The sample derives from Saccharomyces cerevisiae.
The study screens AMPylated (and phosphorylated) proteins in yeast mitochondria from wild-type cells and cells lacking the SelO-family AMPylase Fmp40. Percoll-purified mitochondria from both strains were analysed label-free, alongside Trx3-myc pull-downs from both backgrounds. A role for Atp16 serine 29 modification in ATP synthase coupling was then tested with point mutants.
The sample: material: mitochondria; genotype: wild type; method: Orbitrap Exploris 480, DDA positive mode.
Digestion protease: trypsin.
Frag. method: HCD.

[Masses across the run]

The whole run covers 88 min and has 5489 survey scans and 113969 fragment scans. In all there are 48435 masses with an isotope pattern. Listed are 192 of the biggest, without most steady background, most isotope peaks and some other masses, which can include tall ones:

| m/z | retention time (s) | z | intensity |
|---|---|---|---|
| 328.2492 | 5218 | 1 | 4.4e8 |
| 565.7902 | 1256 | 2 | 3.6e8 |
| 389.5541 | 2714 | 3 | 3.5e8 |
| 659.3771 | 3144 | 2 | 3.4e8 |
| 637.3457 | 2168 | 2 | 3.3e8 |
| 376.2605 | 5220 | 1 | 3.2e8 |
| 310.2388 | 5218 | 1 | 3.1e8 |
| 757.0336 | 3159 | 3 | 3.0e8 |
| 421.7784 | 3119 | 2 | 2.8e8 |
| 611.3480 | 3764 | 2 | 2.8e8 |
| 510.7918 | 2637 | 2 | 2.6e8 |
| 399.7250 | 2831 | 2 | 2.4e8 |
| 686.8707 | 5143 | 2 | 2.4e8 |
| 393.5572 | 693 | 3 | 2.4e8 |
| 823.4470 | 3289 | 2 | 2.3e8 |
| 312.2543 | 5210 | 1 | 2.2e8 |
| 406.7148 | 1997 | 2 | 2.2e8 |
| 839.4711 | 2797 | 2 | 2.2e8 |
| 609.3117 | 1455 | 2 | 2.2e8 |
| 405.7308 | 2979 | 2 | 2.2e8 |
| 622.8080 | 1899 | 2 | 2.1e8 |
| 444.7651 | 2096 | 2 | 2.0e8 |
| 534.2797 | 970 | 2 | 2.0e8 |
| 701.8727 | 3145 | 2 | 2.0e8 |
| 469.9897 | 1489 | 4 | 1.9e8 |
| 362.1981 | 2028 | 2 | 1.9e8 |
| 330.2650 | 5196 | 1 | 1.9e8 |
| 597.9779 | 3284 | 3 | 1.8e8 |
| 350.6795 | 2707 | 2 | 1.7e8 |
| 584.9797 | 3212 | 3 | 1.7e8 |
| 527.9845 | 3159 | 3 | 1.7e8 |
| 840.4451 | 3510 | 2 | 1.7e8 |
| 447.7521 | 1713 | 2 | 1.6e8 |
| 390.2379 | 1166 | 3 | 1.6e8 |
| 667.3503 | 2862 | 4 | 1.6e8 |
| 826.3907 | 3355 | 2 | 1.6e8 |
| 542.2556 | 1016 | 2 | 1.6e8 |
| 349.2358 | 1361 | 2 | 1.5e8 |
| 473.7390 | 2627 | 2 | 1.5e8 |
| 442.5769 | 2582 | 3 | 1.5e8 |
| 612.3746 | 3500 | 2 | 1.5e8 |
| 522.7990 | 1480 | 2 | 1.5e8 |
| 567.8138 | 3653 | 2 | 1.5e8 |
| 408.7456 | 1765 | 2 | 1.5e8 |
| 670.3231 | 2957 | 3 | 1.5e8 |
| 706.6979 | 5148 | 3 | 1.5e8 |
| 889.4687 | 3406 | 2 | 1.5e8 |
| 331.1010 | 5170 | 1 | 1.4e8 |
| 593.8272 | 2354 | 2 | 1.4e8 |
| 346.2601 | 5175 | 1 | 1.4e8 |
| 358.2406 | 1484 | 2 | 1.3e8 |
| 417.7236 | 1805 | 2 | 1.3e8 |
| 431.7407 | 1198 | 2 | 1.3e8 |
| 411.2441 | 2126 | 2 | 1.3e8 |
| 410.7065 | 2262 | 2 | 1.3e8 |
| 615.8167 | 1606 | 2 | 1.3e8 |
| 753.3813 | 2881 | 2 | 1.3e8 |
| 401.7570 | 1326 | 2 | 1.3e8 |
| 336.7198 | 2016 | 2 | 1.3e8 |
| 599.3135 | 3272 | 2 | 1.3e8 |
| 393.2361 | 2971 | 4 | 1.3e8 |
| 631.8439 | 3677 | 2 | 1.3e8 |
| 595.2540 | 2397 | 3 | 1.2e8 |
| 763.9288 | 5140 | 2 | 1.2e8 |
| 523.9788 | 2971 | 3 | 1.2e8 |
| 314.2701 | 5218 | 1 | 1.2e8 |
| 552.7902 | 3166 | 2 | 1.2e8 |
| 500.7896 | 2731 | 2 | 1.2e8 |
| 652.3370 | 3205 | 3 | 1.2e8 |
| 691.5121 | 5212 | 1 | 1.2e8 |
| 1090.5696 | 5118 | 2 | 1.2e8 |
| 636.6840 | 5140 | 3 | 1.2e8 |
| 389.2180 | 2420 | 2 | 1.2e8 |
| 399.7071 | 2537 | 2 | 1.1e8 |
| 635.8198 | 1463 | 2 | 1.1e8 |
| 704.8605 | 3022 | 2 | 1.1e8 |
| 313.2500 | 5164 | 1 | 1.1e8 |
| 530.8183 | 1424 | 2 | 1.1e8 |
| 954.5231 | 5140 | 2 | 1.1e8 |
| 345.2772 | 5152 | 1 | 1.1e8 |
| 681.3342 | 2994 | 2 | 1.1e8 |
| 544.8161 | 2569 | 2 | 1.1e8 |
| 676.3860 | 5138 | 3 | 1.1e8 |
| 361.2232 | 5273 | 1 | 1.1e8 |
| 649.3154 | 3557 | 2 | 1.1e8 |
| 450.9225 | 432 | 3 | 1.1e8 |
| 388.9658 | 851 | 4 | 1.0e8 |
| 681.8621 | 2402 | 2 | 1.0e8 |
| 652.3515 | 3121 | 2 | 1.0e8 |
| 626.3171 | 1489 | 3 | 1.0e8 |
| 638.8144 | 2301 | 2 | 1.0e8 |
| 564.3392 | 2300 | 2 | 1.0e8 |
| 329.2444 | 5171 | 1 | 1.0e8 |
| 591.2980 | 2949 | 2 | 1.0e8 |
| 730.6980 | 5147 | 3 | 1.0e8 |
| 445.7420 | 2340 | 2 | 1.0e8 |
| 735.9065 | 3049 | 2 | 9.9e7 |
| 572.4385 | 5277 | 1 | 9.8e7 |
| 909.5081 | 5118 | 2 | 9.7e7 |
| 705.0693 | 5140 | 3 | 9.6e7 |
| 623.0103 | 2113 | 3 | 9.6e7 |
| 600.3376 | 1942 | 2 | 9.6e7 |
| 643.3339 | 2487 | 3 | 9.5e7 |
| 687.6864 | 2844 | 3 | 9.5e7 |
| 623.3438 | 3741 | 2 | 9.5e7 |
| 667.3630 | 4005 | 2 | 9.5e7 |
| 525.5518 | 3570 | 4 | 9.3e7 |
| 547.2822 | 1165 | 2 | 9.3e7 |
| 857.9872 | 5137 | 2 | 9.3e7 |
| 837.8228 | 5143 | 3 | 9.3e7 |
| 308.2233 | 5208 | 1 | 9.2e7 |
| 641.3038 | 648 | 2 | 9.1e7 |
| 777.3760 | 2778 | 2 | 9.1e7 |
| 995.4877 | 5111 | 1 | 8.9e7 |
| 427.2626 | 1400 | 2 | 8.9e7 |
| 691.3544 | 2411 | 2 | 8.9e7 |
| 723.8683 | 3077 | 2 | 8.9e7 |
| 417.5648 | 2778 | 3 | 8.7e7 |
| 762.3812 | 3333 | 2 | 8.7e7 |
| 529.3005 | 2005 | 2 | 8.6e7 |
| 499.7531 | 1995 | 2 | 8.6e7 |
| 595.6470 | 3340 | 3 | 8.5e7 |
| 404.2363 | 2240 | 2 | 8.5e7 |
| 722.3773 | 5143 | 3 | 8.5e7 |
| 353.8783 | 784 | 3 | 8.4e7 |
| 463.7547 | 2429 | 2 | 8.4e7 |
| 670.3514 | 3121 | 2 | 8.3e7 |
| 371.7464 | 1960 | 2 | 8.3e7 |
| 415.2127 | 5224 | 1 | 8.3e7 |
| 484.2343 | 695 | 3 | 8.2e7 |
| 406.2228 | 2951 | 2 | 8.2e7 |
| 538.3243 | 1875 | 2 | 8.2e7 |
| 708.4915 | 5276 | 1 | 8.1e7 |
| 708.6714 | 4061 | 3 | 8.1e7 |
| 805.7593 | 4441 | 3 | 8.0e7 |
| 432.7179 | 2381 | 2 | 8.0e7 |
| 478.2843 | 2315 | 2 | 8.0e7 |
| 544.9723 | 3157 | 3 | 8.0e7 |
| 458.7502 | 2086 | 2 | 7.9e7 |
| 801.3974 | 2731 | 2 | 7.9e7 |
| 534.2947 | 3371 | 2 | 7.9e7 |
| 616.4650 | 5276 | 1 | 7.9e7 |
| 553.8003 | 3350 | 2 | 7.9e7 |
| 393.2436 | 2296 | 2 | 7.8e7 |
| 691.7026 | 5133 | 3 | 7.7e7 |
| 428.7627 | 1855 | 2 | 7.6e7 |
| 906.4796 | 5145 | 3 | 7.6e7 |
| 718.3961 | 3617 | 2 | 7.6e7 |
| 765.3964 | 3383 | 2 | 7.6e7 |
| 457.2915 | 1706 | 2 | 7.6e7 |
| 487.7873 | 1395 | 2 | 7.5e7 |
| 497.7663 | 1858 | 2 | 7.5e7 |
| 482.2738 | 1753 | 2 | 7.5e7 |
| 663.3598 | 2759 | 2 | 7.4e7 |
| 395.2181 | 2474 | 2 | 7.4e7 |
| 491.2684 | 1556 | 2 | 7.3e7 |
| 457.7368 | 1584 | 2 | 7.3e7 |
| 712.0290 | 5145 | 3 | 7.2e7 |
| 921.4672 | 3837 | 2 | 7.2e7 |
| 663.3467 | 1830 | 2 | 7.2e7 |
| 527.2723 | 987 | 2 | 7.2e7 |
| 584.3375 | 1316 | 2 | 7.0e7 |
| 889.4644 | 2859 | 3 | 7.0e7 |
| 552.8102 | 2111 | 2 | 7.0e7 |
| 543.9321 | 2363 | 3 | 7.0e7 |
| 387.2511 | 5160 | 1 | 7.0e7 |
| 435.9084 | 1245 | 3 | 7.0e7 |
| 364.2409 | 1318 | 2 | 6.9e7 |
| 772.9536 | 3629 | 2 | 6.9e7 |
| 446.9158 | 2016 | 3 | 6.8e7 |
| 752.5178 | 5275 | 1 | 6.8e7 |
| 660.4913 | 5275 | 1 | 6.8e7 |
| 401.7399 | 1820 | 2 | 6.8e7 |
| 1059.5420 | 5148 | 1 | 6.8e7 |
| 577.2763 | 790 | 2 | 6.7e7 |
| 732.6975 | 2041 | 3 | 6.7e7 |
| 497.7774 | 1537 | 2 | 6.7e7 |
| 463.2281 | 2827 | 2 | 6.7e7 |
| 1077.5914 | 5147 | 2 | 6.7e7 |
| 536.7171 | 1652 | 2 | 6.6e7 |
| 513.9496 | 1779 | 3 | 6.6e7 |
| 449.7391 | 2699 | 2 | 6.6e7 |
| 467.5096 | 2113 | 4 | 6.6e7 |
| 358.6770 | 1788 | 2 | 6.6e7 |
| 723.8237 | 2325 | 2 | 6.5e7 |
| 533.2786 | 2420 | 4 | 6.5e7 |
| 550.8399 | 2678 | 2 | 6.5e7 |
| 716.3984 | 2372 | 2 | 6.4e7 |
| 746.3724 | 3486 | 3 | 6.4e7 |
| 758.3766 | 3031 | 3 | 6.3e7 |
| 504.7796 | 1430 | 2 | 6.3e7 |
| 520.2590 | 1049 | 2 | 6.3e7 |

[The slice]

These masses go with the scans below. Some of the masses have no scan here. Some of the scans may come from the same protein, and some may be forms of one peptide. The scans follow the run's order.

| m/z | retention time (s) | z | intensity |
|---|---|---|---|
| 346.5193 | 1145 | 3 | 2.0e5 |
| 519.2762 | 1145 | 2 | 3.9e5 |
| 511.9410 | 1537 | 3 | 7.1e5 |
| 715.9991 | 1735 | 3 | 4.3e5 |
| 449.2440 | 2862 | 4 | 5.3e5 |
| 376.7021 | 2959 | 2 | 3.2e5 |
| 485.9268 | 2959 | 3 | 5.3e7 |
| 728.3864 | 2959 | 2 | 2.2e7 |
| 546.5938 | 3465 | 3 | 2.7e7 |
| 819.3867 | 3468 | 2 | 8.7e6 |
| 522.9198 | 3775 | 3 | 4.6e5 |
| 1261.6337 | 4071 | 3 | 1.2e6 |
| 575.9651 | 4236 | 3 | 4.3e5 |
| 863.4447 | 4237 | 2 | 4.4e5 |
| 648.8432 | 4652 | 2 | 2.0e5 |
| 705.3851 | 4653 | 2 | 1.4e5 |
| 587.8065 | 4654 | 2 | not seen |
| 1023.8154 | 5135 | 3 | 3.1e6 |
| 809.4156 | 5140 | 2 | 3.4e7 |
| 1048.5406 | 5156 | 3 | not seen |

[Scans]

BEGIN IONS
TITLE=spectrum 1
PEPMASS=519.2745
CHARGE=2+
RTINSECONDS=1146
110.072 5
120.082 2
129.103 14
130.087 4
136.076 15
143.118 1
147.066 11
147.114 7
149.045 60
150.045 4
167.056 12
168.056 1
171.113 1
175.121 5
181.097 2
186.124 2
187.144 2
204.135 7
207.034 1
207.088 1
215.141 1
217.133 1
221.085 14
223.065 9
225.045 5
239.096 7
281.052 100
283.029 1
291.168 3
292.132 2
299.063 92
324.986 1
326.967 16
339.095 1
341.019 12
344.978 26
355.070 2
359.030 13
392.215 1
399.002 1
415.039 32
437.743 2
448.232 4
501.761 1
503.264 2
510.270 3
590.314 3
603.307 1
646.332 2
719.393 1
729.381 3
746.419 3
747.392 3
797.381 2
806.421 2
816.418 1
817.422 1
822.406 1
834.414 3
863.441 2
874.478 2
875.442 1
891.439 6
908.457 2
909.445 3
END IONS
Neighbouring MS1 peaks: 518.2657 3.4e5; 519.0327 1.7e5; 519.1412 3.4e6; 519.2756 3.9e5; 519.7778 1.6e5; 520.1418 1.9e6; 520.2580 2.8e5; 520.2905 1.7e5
Interpretation: YQRPTTSGK 90%
Protein: 2-oxoglutarate dehydrogenase, mitochondrial (KGD1, P20967)
Fragment ions: y1-H2O 129.103 | y1-NH3 130.087 | immonium Y 136.076 | y1 147.114 | y2-H2O 186.124 | y2 204.135 | y3 291.168 | b2 292.132 | y4 392.215 | y8++ 437.743 | b3 448.232 | prec-H2O++ 510.270 | y6 590.314 | b5 646.332 | y7 746.419 | a7 806.421 | b7 834.414 | a8 863.441 | y8 874.478 | b8 891.439

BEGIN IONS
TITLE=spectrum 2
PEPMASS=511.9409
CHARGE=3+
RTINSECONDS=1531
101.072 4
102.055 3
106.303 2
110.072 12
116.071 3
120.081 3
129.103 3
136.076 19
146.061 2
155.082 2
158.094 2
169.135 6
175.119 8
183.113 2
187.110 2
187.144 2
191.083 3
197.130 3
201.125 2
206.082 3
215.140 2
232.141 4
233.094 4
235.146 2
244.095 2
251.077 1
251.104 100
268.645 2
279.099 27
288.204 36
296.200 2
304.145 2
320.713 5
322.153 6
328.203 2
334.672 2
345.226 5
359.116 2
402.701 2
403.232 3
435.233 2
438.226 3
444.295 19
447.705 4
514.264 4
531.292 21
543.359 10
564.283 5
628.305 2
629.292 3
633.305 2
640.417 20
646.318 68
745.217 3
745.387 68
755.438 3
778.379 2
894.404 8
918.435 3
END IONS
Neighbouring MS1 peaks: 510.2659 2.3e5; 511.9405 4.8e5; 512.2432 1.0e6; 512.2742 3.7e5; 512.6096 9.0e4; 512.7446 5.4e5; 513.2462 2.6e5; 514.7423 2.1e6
Interpretation: PSHLESQDPVVLGR 99%
Protein: 2-oxoglutarate dehydrogenase, mitochondrial (KGD1, P20967)
Fragment ions: immonium Q 101.072 | immonium E 102.055 | immonium H 110.072 | y1-NH3 158.094 | y1 175.119 | y2 232.141 | internal PVV 296.200 | b3-H2O 304.145 | y6++ 320.713 | b3 322.153 | y3-NH3 328.203 | y3 345.226 | b4 435.233 | y4 444.295 | b8++ 447.705 | y5 543.359 | b5 564.283 | b6-H2O 633.305 | y6 640.417 | y7 755.438 | b8 894.404

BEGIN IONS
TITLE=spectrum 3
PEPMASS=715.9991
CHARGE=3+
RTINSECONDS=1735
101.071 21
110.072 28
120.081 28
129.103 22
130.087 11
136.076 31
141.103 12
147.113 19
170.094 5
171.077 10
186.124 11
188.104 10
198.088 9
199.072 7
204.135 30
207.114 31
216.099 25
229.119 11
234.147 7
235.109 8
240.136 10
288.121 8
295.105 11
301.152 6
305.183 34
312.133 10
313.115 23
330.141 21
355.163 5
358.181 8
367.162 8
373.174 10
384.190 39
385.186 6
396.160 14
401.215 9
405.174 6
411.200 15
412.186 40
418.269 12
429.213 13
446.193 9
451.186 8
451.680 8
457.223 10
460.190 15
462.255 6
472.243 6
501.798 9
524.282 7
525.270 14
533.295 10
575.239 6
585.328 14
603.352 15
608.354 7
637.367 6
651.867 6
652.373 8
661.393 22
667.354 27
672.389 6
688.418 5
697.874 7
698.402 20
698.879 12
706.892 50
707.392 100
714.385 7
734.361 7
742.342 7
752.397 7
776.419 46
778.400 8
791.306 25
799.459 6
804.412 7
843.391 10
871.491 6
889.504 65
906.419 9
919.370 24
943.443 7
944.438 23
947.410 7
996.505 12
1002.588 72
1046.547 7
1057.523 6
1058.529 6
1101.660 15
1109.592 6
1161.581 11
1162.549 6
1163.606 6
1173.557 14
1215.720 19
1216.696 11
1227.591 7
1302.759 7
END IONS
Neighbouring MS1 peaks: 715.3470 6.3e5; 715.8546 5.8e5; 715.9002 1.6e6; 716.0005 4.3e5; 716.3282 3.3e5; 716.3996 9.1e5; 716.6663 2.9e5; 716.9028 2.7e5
Interpretation: HGHNETDQPSFTQPLM(ox)YK 90%
Protein: 2-oxoglutarate dehydrogenase, mitochondrial (KGD1, P20967)
Fragment ions: immonium Q 101.071 | immonium H 110.072 | immonium F 120.081 | y1-H2O 129.103 | y1-NH3 130.087 | immonium Y 136.076 | y1 147.113 | b5++ 288.121 | b7++ 396.160 | b4 446.193 | b8-H2O++ 451.186 | b8-NH3++ 451.680 | b8++ 460.190 | b5 575.239 | y5-CH4SO 603.352 | y5 667.354 | b7 791.306 | b8 919.370

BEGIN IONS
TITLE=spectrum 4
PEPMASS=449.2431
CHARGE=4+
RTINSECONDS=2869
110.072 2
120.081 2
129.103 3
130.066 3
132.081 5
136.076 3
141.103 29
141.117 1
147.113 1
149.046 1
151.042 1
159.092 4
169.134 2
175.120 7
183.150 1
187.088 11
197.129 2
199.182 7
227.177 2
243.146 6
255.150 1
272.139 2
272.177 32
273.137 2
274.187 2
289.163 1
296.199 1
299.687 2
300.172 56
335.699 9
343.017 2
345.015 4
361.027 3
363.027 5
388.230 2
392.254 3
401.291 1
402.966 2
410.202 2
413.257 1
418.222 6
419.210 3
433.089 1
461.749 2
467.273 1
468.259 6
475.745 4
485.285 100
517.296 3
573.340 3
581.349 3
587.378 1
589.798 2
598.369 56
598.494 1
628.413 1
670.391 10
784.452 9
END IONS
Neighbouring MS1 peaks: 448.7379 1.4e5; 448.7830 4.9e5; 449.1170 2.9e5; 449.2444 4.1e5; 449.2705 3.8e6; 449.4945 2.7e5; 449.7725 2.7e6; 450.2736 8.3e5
Interpretation: FM(ox)TKLDQAPFIPNVR at M+1 85%
Fragment ions: immonium F 120.081 | y1 175.120 | y4++ 243.146 | y2 274.187 | y5++ 299.687 | y3 388.230 | y4-H2O 467.273 | y4-NH3 468.259 | y4 485.285 | b5-CH4SO 573.340 | y5-NH3 581.349 | y5 598.369

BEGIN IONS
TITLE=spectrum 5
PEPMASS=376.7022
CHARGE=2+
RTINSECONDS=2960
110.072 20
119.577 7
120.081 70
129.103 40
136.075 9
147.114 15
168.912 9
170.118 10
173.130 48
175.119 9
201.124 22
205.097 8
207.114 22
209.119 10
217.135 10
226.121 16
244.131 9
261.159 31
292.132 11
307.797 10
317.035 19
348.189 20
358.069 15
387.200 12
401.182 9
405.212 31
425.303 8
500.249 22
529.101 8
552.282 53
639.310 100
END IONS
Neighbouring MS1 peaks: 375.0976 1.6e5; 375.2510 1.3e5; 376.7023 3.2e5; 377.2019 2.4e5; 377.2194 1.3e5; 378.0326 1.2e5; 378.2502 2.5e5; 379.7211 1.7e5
Interpretation: ISFGSNK 99%
Protein: 2-oxoglutarate dehydrogenase, mitochondrial (KGD1, P20967)
Fragment ions: immonium F 120.081 | y1-H2O 129.103 | y1 147.114 | a2 173.130 | b2 201.124 | internal FG 205.097 | y2-NH3 244.131 | y2 261.159 | internal SFG 292.132 | b3 348.189 | b4-H2O 387.200 | b4 405.212 | y5 552.282 | y6 639.310

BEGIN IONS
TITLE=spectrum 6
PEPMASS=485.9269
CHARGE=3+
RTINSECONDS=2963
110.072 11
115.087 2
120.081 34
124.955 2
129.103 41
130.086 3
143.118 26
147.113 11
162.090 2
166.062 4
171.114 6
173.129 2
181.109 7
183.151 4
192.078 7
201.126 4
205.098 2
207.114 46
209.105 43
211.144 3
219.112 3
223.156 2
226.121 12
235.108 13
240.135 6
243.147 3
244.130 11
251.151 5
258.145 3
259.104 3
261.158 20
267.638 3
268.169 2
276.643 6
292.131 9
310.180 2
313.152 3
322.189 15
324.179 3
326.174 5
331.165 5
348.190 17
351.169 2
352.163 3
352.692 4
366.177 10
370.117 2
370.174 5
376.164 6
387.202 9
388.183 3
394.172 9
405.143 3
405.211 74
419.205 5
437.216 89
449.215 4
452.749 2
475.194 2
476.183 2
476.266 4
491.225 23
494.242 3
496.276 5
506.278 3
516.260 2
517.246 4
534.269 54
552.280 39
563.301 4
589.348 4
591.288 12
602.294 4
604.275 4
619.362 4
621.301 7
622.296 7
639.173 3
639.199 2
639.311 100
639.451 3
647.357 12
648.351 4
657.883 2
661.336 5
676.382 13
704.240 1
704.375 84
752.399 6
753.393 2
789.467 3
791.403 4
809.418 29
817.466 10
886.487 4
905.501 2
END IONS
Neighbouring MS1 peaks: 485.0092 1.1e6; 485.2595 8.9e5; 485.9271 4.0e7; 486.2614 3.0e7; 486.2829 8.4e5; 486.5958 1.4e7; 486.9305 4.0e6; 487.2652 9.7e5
Compared with scan 5, this peptide measures about 703.37 Da heavier. The two peak together, so the shorter may have broken off the longer in the ion source. Recurring here: that scan's y1, y2, y5 and y6.
Interpretation: AHIDPLGISFGSNK 99%
Protein: 2-oxoglutarate dehydrogenase, mitochondrial (KGD1, P20967)
Fragment ions: immonium H 110.072 | immonium F 120.081 | y1-H2O 129.103 | y1-NH3 130.086 | internal LG-CO 143.118 | y1 147.113 | internal LG 171.114 | internal IS-CO 173.129 | a2 181.109 | internal PL-CO 183.151 | internal IS 201.126 | internal FG 205.098 | internal SF-CO 207.114 | b2 209.105 | internal PL 211.144 | b4++ 219.112 | internal HI-CO 223.156 | internal SF 235.108 | internal GIS-H2O 240.135 | y2-H2O 243.147 | y2-NH3 244.130 | internal HI 251.151 | internal GIS 258.145 | internal GSN 259.104 | y2 261.158 | b5++ 267.638 | internal PLG 268.169 | y5++ 276.643 | internal SFG 292.131 | b3 322.189 | b6++ 324.179 | internal IDP 326.174 | y3-NH3 331.165 | y3 348.190 | b7++ 352.692 | internal HID 366.177 | y4-H2O 387.202 | y4-NH3 388.183 | y4 405.211 | b4-H2O 419.205 | b4 437.216 | b9++ 452.749 | a5 506.278 | b5-H2O 516.260 | b5 534.269 | y5 552.280 | a6 619.362 | y6-H2O 621.301 | y6 639.311 | b6 647.357 | a7 676.382 | b7 704.375 | y7 752.399 | a8 789.467 | y8-H2O 791.403 | y8 809.418 | b8 817.466 | b9-H2O 886.487

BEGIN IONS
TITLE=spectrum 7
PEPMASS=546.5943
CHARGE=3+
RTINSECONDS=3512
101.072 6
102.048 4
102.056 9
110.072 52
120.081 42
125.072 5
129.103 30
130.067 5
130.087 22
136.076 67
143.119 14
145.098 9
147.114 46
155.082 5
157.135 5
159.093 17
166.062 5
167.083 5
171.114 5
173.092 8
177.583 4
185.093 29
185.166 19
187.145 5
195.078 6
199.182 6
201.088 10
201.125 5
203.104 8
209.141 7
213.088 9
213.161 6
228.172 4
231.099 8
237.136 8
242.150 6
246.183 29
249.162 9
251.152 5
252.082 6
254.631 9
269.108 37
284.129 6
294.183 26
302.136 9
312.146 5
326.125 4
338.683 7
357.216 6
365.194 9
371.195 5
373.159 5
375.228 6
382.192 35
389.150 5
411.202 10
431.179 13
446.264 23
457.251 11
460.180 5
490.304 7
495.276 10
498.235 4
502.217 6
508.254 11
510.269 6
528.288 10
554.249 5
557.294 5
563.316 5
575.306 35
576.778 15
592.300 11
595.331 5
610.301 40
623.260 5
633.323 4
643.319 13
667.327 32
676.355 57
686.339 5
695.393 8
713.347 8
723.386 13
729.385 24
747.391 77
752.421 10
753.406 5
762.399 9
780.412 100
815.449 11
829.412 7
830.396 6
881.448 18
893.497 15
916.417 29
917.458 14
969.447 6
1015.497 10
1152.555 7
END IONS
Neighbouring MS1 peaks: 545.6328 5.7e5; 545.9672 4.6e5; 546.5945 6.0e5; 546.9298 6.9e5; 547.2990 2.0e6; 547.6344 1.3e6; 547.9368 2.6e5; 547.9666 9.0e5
Interpretation: DPSSVHVSWDAYFK 99%
Protein: 2-oxoglutarate dehydrogenase, mitochondrial (KGD1, P20967)
Fragment ions: immonium H 110.072 | immonium F 120.081 | y1-H2O 129.103 | y1-NH3 130.087 | immonium Y 136.076 | y1 147.114 | immonium W 159.093 | a2 185.093 | b2-H2O 195.078 | b2 213.088 | y2 294.183 | b6++ 312.146 | internal PSSV 371.195 | internal SWD 389.150 | internal SSVH 411.202 | y3 457.251 | b9++ 498.235 | y8++ 508.254 | y4 528.288 | y9++ 576.778 | y5 643.319 | y12++ 713.347 | y7 916.417 | y8 1015.497 | y9 1152.555
Probably co-isolated: MHLIDLGIATEAEVK, charge 3, m/z 547.30; its peaks: y2 246.183 | b2 269.108 | y3 375.228 | b3 382.192 | y4 446.264 | b4 495.276 | y5 575.306 | y6 676.355 | b6 723.386 | y7 747.391 | b7 780.412 | b8 893.497

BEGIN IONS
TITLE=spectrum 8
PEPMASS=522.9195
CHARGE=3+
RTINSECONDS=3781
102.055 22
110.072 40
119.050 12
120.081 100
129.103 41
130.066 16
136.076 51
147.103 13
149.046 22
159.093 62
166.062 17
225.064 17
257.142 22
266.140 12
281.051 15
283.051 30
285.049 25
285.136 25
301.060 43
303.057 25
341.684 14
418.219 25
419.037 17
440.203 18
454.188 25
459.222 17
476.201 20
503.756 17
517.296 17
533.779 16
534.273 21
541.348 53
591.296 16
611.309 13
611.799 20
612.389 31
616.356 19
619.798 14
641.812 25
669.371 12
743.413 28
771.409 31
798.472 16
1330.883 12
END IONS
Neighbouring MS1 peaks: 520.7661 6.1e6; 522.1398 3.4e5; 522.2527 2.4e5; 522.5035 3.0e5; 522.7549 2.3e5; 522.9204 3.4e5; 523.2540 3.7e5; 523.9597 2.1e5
Interpretation: FHTDAIIDVVGWR + a calcium ion in place of two protons (+37.947 Da) (site open) 90%
Protein: 2-oxoglutarate dehydrogenase, mitochondrial (KGD1, P20967)
Fragment ions: immonium H 110.072 | immonium F 120.081 | immonium W 159.093 | a2 257.142 | b2 285.136 | y3 418.219 | b8++ 476.201 | y4 517.296 | y9++ 533.779 | y10++ 591.296 | y5 616.356 | y11++ 641.812

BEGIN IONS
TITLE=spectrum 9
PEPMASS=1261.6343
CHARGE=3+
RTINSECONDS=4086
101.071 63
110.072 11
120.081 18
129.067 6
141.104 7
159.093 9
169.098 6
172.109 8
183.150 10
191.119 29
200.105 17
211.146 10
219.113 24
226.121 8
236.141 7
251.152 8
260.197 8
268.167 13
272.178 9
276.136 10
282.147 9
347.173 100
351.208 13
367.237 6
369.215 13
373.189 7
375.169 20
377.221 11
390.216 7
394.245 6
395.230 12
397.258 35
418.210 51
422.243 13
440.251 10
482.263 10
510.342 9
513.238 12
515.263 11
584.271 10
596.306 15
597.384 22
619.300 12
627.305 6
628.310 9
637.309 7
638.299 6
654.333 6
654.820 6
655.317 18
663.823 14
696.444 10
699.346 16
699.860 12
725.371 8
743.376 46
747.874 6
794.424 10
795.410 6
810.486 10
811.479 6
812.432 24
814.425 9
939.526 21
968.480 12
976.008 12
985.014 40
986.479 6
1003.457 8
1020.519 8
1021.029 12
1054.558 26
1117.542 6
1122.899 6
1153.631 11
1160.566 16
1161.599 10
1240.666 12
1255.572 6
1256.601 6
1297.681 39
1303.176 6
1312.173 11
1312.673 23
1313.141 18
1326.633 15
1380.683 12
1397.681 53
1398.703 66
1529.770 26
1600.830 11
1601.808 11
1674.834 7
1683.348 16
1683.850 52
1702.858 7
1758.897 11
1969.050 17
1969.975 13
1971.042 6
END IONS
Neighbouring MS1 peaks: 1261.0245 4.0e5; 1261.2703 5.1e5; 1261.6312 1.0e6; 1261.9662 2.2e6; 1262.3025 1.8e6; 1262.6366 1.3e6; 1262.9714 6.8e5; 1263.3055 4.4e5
Interpretation: AFQAPPSISNFPQGTEAAPLGTAMTGSVDENVSIHLK 99%
Protein: 2-oxoglutarate dehydrogenase, mitochondrial (KGD1, P20967)
Fragment ions: immonium Q 101.071 | immonium H 110.072 | immonium F 120.081 | internal AP-CO 141.104 | internal AP 169.098 | internal QA-CO 172.109 | internal PL-CO 183.150 | a2 191.119 | internal QA 200.105 | internal PL 211.146 | b2 219.113 | internal PQ 226.121 | internal IH 251.152 | y2 260.197 | internal PLG 268.167 | internal FQ 276.136 | internal PPS 282.147 | b3 347.173 | internal PLGT 369.215 | internal FPQ 373.189 | a4 390.216 | internal PPSI 395.230 | y3 397.258 | b4 418.210 | internal PLGTA 440.251 | internal PPSIS 482.263 | y4 510.342 | b5 515.263 | internal PQGTEA 584.271 | internal PPSISN 596.306 | y5 597.384 | y6 696.444 | b7 699.346 | y13++ 699.860 | b8-H2O 794.424 | b8-NH3 795.410 | y7 810.486 | b8 812.432 | y8 939.526 | y19-H2O++ 976.008 | y19++ 985.014 | y20++ 1020.519 | y20++ iso1 1021.029 | y9 1054.558 | y10 1153.631 | b11 1160.566 | y11 1240.666 | y12 1297.681 | y26-H2O++ 1303.176 | y26++ 1312.173 | y26++ iso1 1312.673 | y13 1398.703 | y14 1529.770 | y15 1600.830 | y33-NH3++ 1674.834 | y33++ 1683.348 | y16-H2O 1683.850 | y17 1758.897

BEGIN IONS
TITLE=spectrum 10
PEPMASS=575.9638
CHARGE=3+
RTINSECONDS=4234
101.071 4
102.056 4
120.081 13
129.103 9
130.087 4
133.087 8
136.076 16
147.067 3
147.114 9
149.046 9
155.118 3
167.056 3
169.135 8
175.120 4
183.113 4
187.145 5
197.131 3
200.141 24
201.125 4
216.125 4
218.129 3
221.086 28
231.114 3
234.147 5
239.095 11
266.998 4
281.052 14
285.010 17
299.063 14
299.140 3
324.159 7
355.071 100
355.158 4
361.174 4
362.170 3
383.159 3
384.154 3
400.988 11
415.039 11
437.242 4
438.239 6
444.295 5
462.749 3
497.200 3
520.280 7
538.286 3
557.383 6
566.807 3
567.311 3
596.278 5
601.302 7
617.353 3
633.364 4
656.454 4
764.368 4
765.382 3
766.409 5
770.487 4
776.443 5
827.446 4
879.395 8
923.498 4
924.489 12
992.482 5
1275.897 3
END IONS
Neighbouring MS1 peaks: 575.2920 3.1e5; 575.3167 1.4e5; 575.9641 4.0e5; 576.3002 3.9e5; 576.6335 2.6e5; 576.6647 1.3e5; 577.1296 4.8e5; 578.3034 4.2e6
Interpretation: PVPPELTLDYYGFSK 99%
Protein: 2-oxoglutarate dehydrogenase, mitochondrial (KGD1, P20967)
Fragment ions: immonium E 102.056 | immonium F 120.081 | y1-H2O 129.103 | y1-NH3 130.087 | immonium Y 136.076 | y1 147.114 | a2 169.135 | b2 197.131 | y2 234.147 | y4 438.239 | b5 520.280 | y5 601.302 | b6 633.364 | y6 764.368 | y13++ 765.382 | y7 879.395 | y8 992.482

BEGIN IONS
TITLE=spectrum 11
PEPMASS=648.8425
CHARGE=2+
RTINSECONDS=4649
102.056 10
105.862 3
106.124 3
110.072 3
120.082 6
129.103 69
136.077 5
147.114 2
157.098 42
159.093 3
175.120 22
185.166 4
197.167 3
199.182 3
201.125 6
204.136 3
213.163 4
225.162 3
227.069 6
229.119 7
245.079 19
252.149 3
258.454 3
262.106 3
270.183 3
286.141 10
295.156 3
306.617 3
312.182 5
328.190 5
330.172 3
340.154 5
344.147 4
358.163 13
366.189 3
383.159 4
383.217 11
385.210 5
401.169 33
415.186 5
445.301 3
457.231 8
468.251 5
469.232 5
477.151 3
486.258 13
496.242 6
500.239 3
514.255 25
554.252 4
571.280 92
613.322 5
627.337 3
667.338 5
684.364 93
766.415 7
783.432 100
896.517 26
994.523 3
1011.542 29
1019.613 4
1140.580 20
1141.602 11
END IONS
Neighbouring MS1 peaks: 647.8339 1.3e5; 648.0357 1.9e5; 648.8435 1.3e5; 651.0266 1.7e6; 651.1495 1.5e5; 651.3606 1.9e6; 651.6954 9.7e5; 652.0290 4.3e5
Interpretation: GVEDIVLGMAHR 99%
Protein: 2-oxoglutarate dehydrogenase, mitochondrial (KGD1, P20967)
Fragment ions: immonium E 102.056 | immonium H 110.072 | a2 129.103 | b2 157.098 | y1 175.120 | internal IV-CO 185.166 | internal VE-CO 201.125 | internal IV 213.163 | internal ED-H2O 227.069 | internal VE 229.119 | internal ED 245.079 | internal VLG 270.183 | b3 286.141 | y2-NH3 295.156 | y2 312.182 | internal DIV 328.190 | internal EDI-H2O 340.154 | internal VED 344.147 | internal EDI 358.163 | y3-NH3 366.189 | b4-H2O 383.159 | y3 383.217 | b4 401.169 | internal VEDI 457.231 | a5 486.258 | b5-H2O 496.242 | b5 514.255 | y5-NH3 554.252 | y5 571.280 | b6 613.322 | y6-NH3 667.338 | y6 684.364 | b8 783.432 | y8 896.517 | y9-NH3 994.523 | y9 1011.542 | y10 1140.580

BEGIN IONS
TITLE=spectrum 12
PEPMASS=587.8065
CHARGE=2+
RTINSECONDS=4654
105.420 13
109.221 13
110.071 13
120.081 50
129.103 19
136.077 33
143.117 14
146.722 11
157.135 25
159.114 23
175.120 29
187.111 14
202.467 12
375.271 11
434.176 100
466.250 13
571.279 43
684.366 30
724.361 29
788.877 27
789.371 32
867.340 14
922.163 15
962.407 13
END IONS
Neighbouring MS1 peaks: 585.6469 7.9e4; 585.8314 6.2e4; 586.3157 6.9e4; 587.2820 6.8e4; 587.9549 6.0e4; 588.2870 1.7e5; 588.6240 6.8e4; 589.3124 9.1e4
Interpretation: unknown

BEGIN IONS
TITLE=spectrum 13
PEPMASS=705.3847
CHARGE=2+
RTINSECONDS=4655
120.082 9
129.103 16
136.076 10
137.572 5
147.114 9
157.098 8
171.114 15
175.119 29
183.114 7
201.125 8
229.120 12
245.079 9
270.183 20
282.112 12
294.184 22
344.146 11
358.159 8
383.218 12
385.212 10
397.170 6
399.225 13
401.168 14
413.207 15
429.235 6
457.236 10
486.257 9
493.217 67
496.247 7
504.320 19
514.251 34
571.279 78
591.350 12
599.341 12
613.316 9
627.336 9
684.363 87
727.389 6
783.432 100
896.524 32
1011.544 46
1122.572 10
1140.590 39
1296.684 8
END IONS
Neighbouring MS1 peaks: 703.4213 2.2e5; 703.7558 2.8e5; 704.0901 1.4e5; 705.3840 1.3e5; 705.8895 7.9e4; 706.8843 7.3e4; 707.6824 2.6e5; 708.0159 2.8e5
Compared with scan 11, this peptide measures about 113.08 Da heavier. The two peak together, so the shorter may have broken off the longer in the ion source. Recurring here: that scan's y1, y3, y5, y6, y9 and y10. Shifted by that mass: scan 11's b2 to 270.183 (b3 here), b3 to 399.225 (b4 here), b4 to 514.251 (b5 here), b5 to 627.336 (b6 here).
Interpretation: LGVEDIVLGMAHR 99%
Protein: 2-oxoglutarate dehydrogenase, mitochondrial (KGD1, P20967)
Fragment ions: internal GV-CO 129.103 | internal GV 157.098 | b2 171.114 | y1 175.119 | internal VE-CO 201.125 | internal VE 229.120 | internal ED 245.079 | b3 270.183 | internal VED 344.146 | internal EDI 358.159 | y3 383.218 | b4 399.225 | internal GVED 401.168 | a5 486.257 | b5-H2O 496.247 | b5 514.251 | y5 571.279 | a6 599.341 | b6 627.336 | y6 684.363 | y7 783.432 | y9 1011.544 | y10-H2O 1122.572 | y10 1140.590 | y12 1296.684

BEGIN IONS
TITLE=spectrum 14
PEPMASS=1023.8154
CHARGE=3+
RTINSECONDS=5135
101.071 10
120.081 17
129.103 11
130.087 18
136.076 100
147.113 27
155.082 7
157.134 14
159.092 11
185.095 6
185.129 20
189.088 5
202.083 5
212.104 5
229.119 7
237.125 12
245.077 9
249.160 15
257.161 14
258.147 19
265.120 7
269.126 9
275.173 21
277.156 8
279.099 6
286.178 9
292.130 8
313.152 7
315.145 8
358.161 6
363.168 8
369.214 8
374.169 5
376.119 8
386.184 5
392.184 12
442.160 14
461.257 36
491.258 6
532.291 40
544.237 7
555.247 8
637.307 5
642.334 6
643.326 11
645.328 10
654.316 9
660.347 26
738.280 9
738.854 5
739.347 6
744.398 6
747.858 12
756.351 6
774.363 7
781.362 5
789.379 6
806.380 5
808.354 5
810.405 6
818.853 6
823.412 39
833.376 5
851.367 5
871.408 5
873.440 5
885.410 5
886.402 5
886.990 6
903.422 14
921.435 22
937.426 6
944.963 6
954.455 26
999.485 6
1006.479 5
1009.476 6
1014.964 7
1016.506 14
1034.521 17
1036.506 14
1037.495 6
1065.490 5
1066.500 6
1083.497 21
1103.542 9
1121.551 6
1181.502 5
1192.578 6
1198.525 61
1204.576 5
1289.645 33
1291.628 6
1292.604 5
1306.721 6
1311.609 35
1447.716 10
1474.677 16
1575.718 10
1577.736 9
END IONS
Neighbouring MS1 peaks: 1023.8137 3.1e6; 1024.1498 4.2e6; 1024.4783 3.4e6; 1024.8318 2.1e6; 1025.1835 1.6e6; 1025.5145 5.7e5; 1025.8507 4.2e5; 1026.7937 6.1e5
Interpretation: LATTGTDNFLSTSNATYIDEMYQAWQK 99%
Protein: 2-oxoglutarate dehydrogenase, mitochondrial (KGD1, P20967)
Fragment ions: immonium Q 101.071 | immonium F 120.081 | y1-H2O 129.103 | y1-NH3 130.087 | immonium Y 136.076 | y1 147.113 | a2 157.134 | immonium W 159.092 | b2 185.129 | internal ST 189.088 | internal SN 202.083 | internal ID 229.119 | internal TY-CO 237.125 | internal DE 245.077 | internal YI-CO 249.160 | y2-H2O 257.161 | y2-NH3 258.147 | internal TY 265.120 | y2 275.173 | internal YI 277.156 | b3 286.178 | internal YQ 292.130 | internal WQ 315.145 | internal IDE 358.161 | internal YQA 363.168 | b4-H2O 369.214 | internal TSNA 374.169 | internal DEM 376.119 | internal QAW 386.184 | internal YID 392.184 | y3 461.257 | y4 532.291 | y5-NH3 643.326 | y5 660.347 | b8-H2O 756.351 | b8 774.363 | y6-NH3 806.380 | y6 823.412 | b9-H2O 903.422 | b9 921.435 | y7-NH3 937.426 | y7 954.455 | b10-H2O 1016.506 | b10 1034.521 | y8-H2O 1065.490 | y8-H2O iso1 1066.500 | y8 1083.497 | b11-H2O 1103.542 | b11 1121.551 | y9-NH3 1181.502 | y9 1198.525 | b13-H2O 1291.628 | b13-NH3 1292.604 | y10 1311.609 | y11 1474.677 | y12 1575.718

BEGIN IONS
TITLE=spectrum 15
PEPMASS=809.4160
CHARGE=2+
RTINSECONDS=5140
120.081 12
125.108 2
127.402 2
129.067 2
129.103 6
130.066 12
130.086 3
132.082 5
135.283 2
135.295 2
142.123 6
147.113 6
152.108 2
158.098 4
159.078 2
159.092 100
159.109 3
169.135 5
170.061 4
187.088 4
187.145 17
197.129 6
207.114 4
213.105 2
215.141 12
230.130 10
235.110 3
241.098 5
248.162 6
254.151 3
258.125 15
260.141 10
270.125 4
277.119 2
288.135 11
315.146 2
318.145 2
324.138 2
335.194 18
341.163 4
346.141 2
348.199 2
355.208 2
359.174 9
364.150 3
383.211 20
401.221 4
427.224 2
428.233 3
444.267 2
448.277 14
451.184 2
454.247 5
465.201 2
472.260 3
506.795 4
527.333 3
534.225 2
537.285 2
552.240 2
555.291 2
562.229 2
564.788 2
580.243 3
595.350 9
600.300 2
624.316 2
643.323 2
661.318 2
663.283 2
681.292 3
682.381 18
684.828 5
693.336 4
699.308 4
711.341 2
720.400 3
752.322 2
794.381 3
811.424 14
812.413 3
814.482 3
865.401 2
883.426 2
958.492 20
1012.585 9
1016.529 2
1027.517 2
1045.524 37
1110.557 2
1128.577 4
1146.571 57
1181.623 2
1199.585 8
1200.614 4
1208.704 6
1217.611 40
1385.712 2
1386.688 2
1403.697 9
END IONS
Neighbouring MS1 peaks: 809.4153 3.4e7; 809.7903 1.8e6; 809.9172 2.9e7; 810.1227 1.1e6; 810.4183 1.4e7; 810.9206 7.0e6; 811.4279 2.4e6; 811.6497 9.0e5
Interpretation: LTWATSFESFLSTK 99%
Protein: 2-oxoglutarate dehydrogenase, mitochondrial (KGD1, P20967)
Fragment ions: immonium F 120.081 | y1-H2O 129.103 | y1-NH3 130.086 | y1 147.113 | immonium W 159.092 | a2 187.145 | b2-H2O 197.129 | internal SF-CO 207.114 | b2 215.141 | internal WA-CO 230.130 | internal SF 235.110 | y2 248.162 | internal WA 258.125 | internal TW-CO 260.141 | internal TW-H2O 270.125 | internal FE 277.119 | internal TW 288.135 | y3 335.194 | internal TWA-H2O 341.163 | internal SFE-H2O 346.141 | internal TWA 359.174 | internal SFE 364.150 | b3-H2O 383.211 | b3 401.221 | y4 448.277 | internal SFES 451.184 | b4-H2O 454.247 | internal TSFE 465.201 | b4 472.260 | b5-H2O 555.291 | y10-H2O++ 564.788 | y5 595.350 | y11-H2O++ 600.300 | y6 682.381 | y12-H2O++ 693.336 | y7 811.424 | y8 958.492 | y9-H2O 1027.517 | y9 1045.524 | y10-H2O 1128.577 | y10 1146.571 | y11-H2O 1199.585 | y11 1217.611 | y12 1403.697

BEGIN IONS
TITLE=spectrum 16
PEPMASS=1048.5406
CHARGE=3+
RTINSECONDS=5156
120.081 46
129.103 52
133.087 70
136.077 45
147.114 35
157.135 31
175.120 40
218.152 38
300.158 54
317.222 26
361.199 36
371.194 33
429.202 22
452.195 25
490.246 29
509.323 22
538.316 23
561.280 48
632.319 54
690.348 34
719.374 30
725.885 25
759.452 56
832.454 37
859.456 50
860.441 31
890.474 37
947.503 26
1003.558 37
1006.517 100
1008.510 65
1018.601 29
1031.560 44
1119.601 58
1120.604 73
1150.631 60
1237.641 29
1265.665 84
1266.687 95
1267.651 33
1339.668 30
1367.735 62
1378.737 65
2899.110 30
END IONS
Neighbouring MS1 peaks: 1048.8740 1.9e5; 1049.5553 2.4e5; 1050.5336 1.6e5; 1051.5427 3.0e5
Interpretation: AIDAPIFHVNANDVEAVTFIFNLAAEWR 90%
Protein: 2-oxoglutarate dehydrogenase, mitochondrial (KGD1, P20967)
Fragment ions: immonium F 120.081 | a2 157.135 | y1 175.120 | b3 300.158 | y2 361.199 | b4 371.194 | y3 490.246 | y4 561.280 | y5 632.319 | y7 859.456 | y8 1006.517 | y9 1119.601 | y9 iso1 1120.604 | y10 1266.687 | y11 1367.735

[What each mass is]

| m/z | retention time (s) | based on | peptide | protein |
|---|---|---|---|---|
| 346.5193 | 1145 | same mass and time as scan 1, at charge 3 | YQRPTTSGK | KGD1 |
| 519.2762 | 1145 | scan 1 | YQRPTTSGK | KGD1 |
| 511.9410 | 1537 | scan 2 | PSHLESQDPVVLGR | KGD1 |
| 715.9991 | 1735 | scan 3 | HGHNETDQPSFTQPLM(ox)YK | KGD1 |
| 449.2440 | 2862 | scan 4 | FM(ox)TKLDQAPFIPNVR at M+1 | - |
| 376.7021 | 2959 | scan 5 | ISFGSNK | KGD1 |
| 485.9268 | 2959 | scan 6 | AHIDPLGISFGSNK | KGD1 |
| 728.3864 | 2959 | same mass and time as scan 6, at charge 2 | AHIDPLGISFGSNK | KGD1 |
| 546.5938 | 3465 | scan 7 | DPSSVHVSWDAYFK | KGD1 |
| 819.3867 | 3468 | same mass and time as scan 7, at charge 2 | DPSSVHVSWDAYFK | KGD1 |
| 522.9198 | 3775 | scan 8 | FHTDAIIDVVGWR, carrying a calcium ion in place of two protons (+37.947 Da) at an undetermined site | KGD1 |
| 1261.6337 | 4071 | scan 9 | AFQAPPSISNFPQGTEAAPLGTAMTGSVDENVSIHLK | KGD1 |
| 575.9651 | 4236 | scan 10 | PVPPELTLDYYGFSK | KGD1 |
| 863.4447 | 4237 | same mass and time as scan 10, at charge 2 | PVPPELTLDYYGFSK | KGD1 |
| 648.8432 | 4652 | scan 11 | GVEDIVLGMAHR | KGD1 |
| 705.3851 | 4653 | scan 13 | LGVEDIVLGMAHR | KGD1 |
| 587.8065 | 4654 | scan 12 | unknown | - |
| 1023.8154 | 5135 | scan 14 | LATTGTDNFLSTSNATYIDEMYQAWQK | KGD1 |
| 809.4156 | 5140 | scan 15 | LTWATSFESFLSTK | KGD1 |
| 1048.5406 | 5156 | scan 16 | AIDAPIFHVNANDVEAVTFIFNLAAEWR | KGD1 |

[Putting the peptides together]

- Scans 1, 2, 3, 5, 6, 7, 8, 9, 10, 11, 13, 14, 15 and 16: 14 peptides of 2-oxoglutarate dehydrogenase, mitochondrial (KGD1, P20967). These scans cover residues 36-76, 88-124, 140-153, 156-170, 252-265, 294-306, 350-358, 368-381, 462-489, 492-504 and 506-523 of its 1014 residues.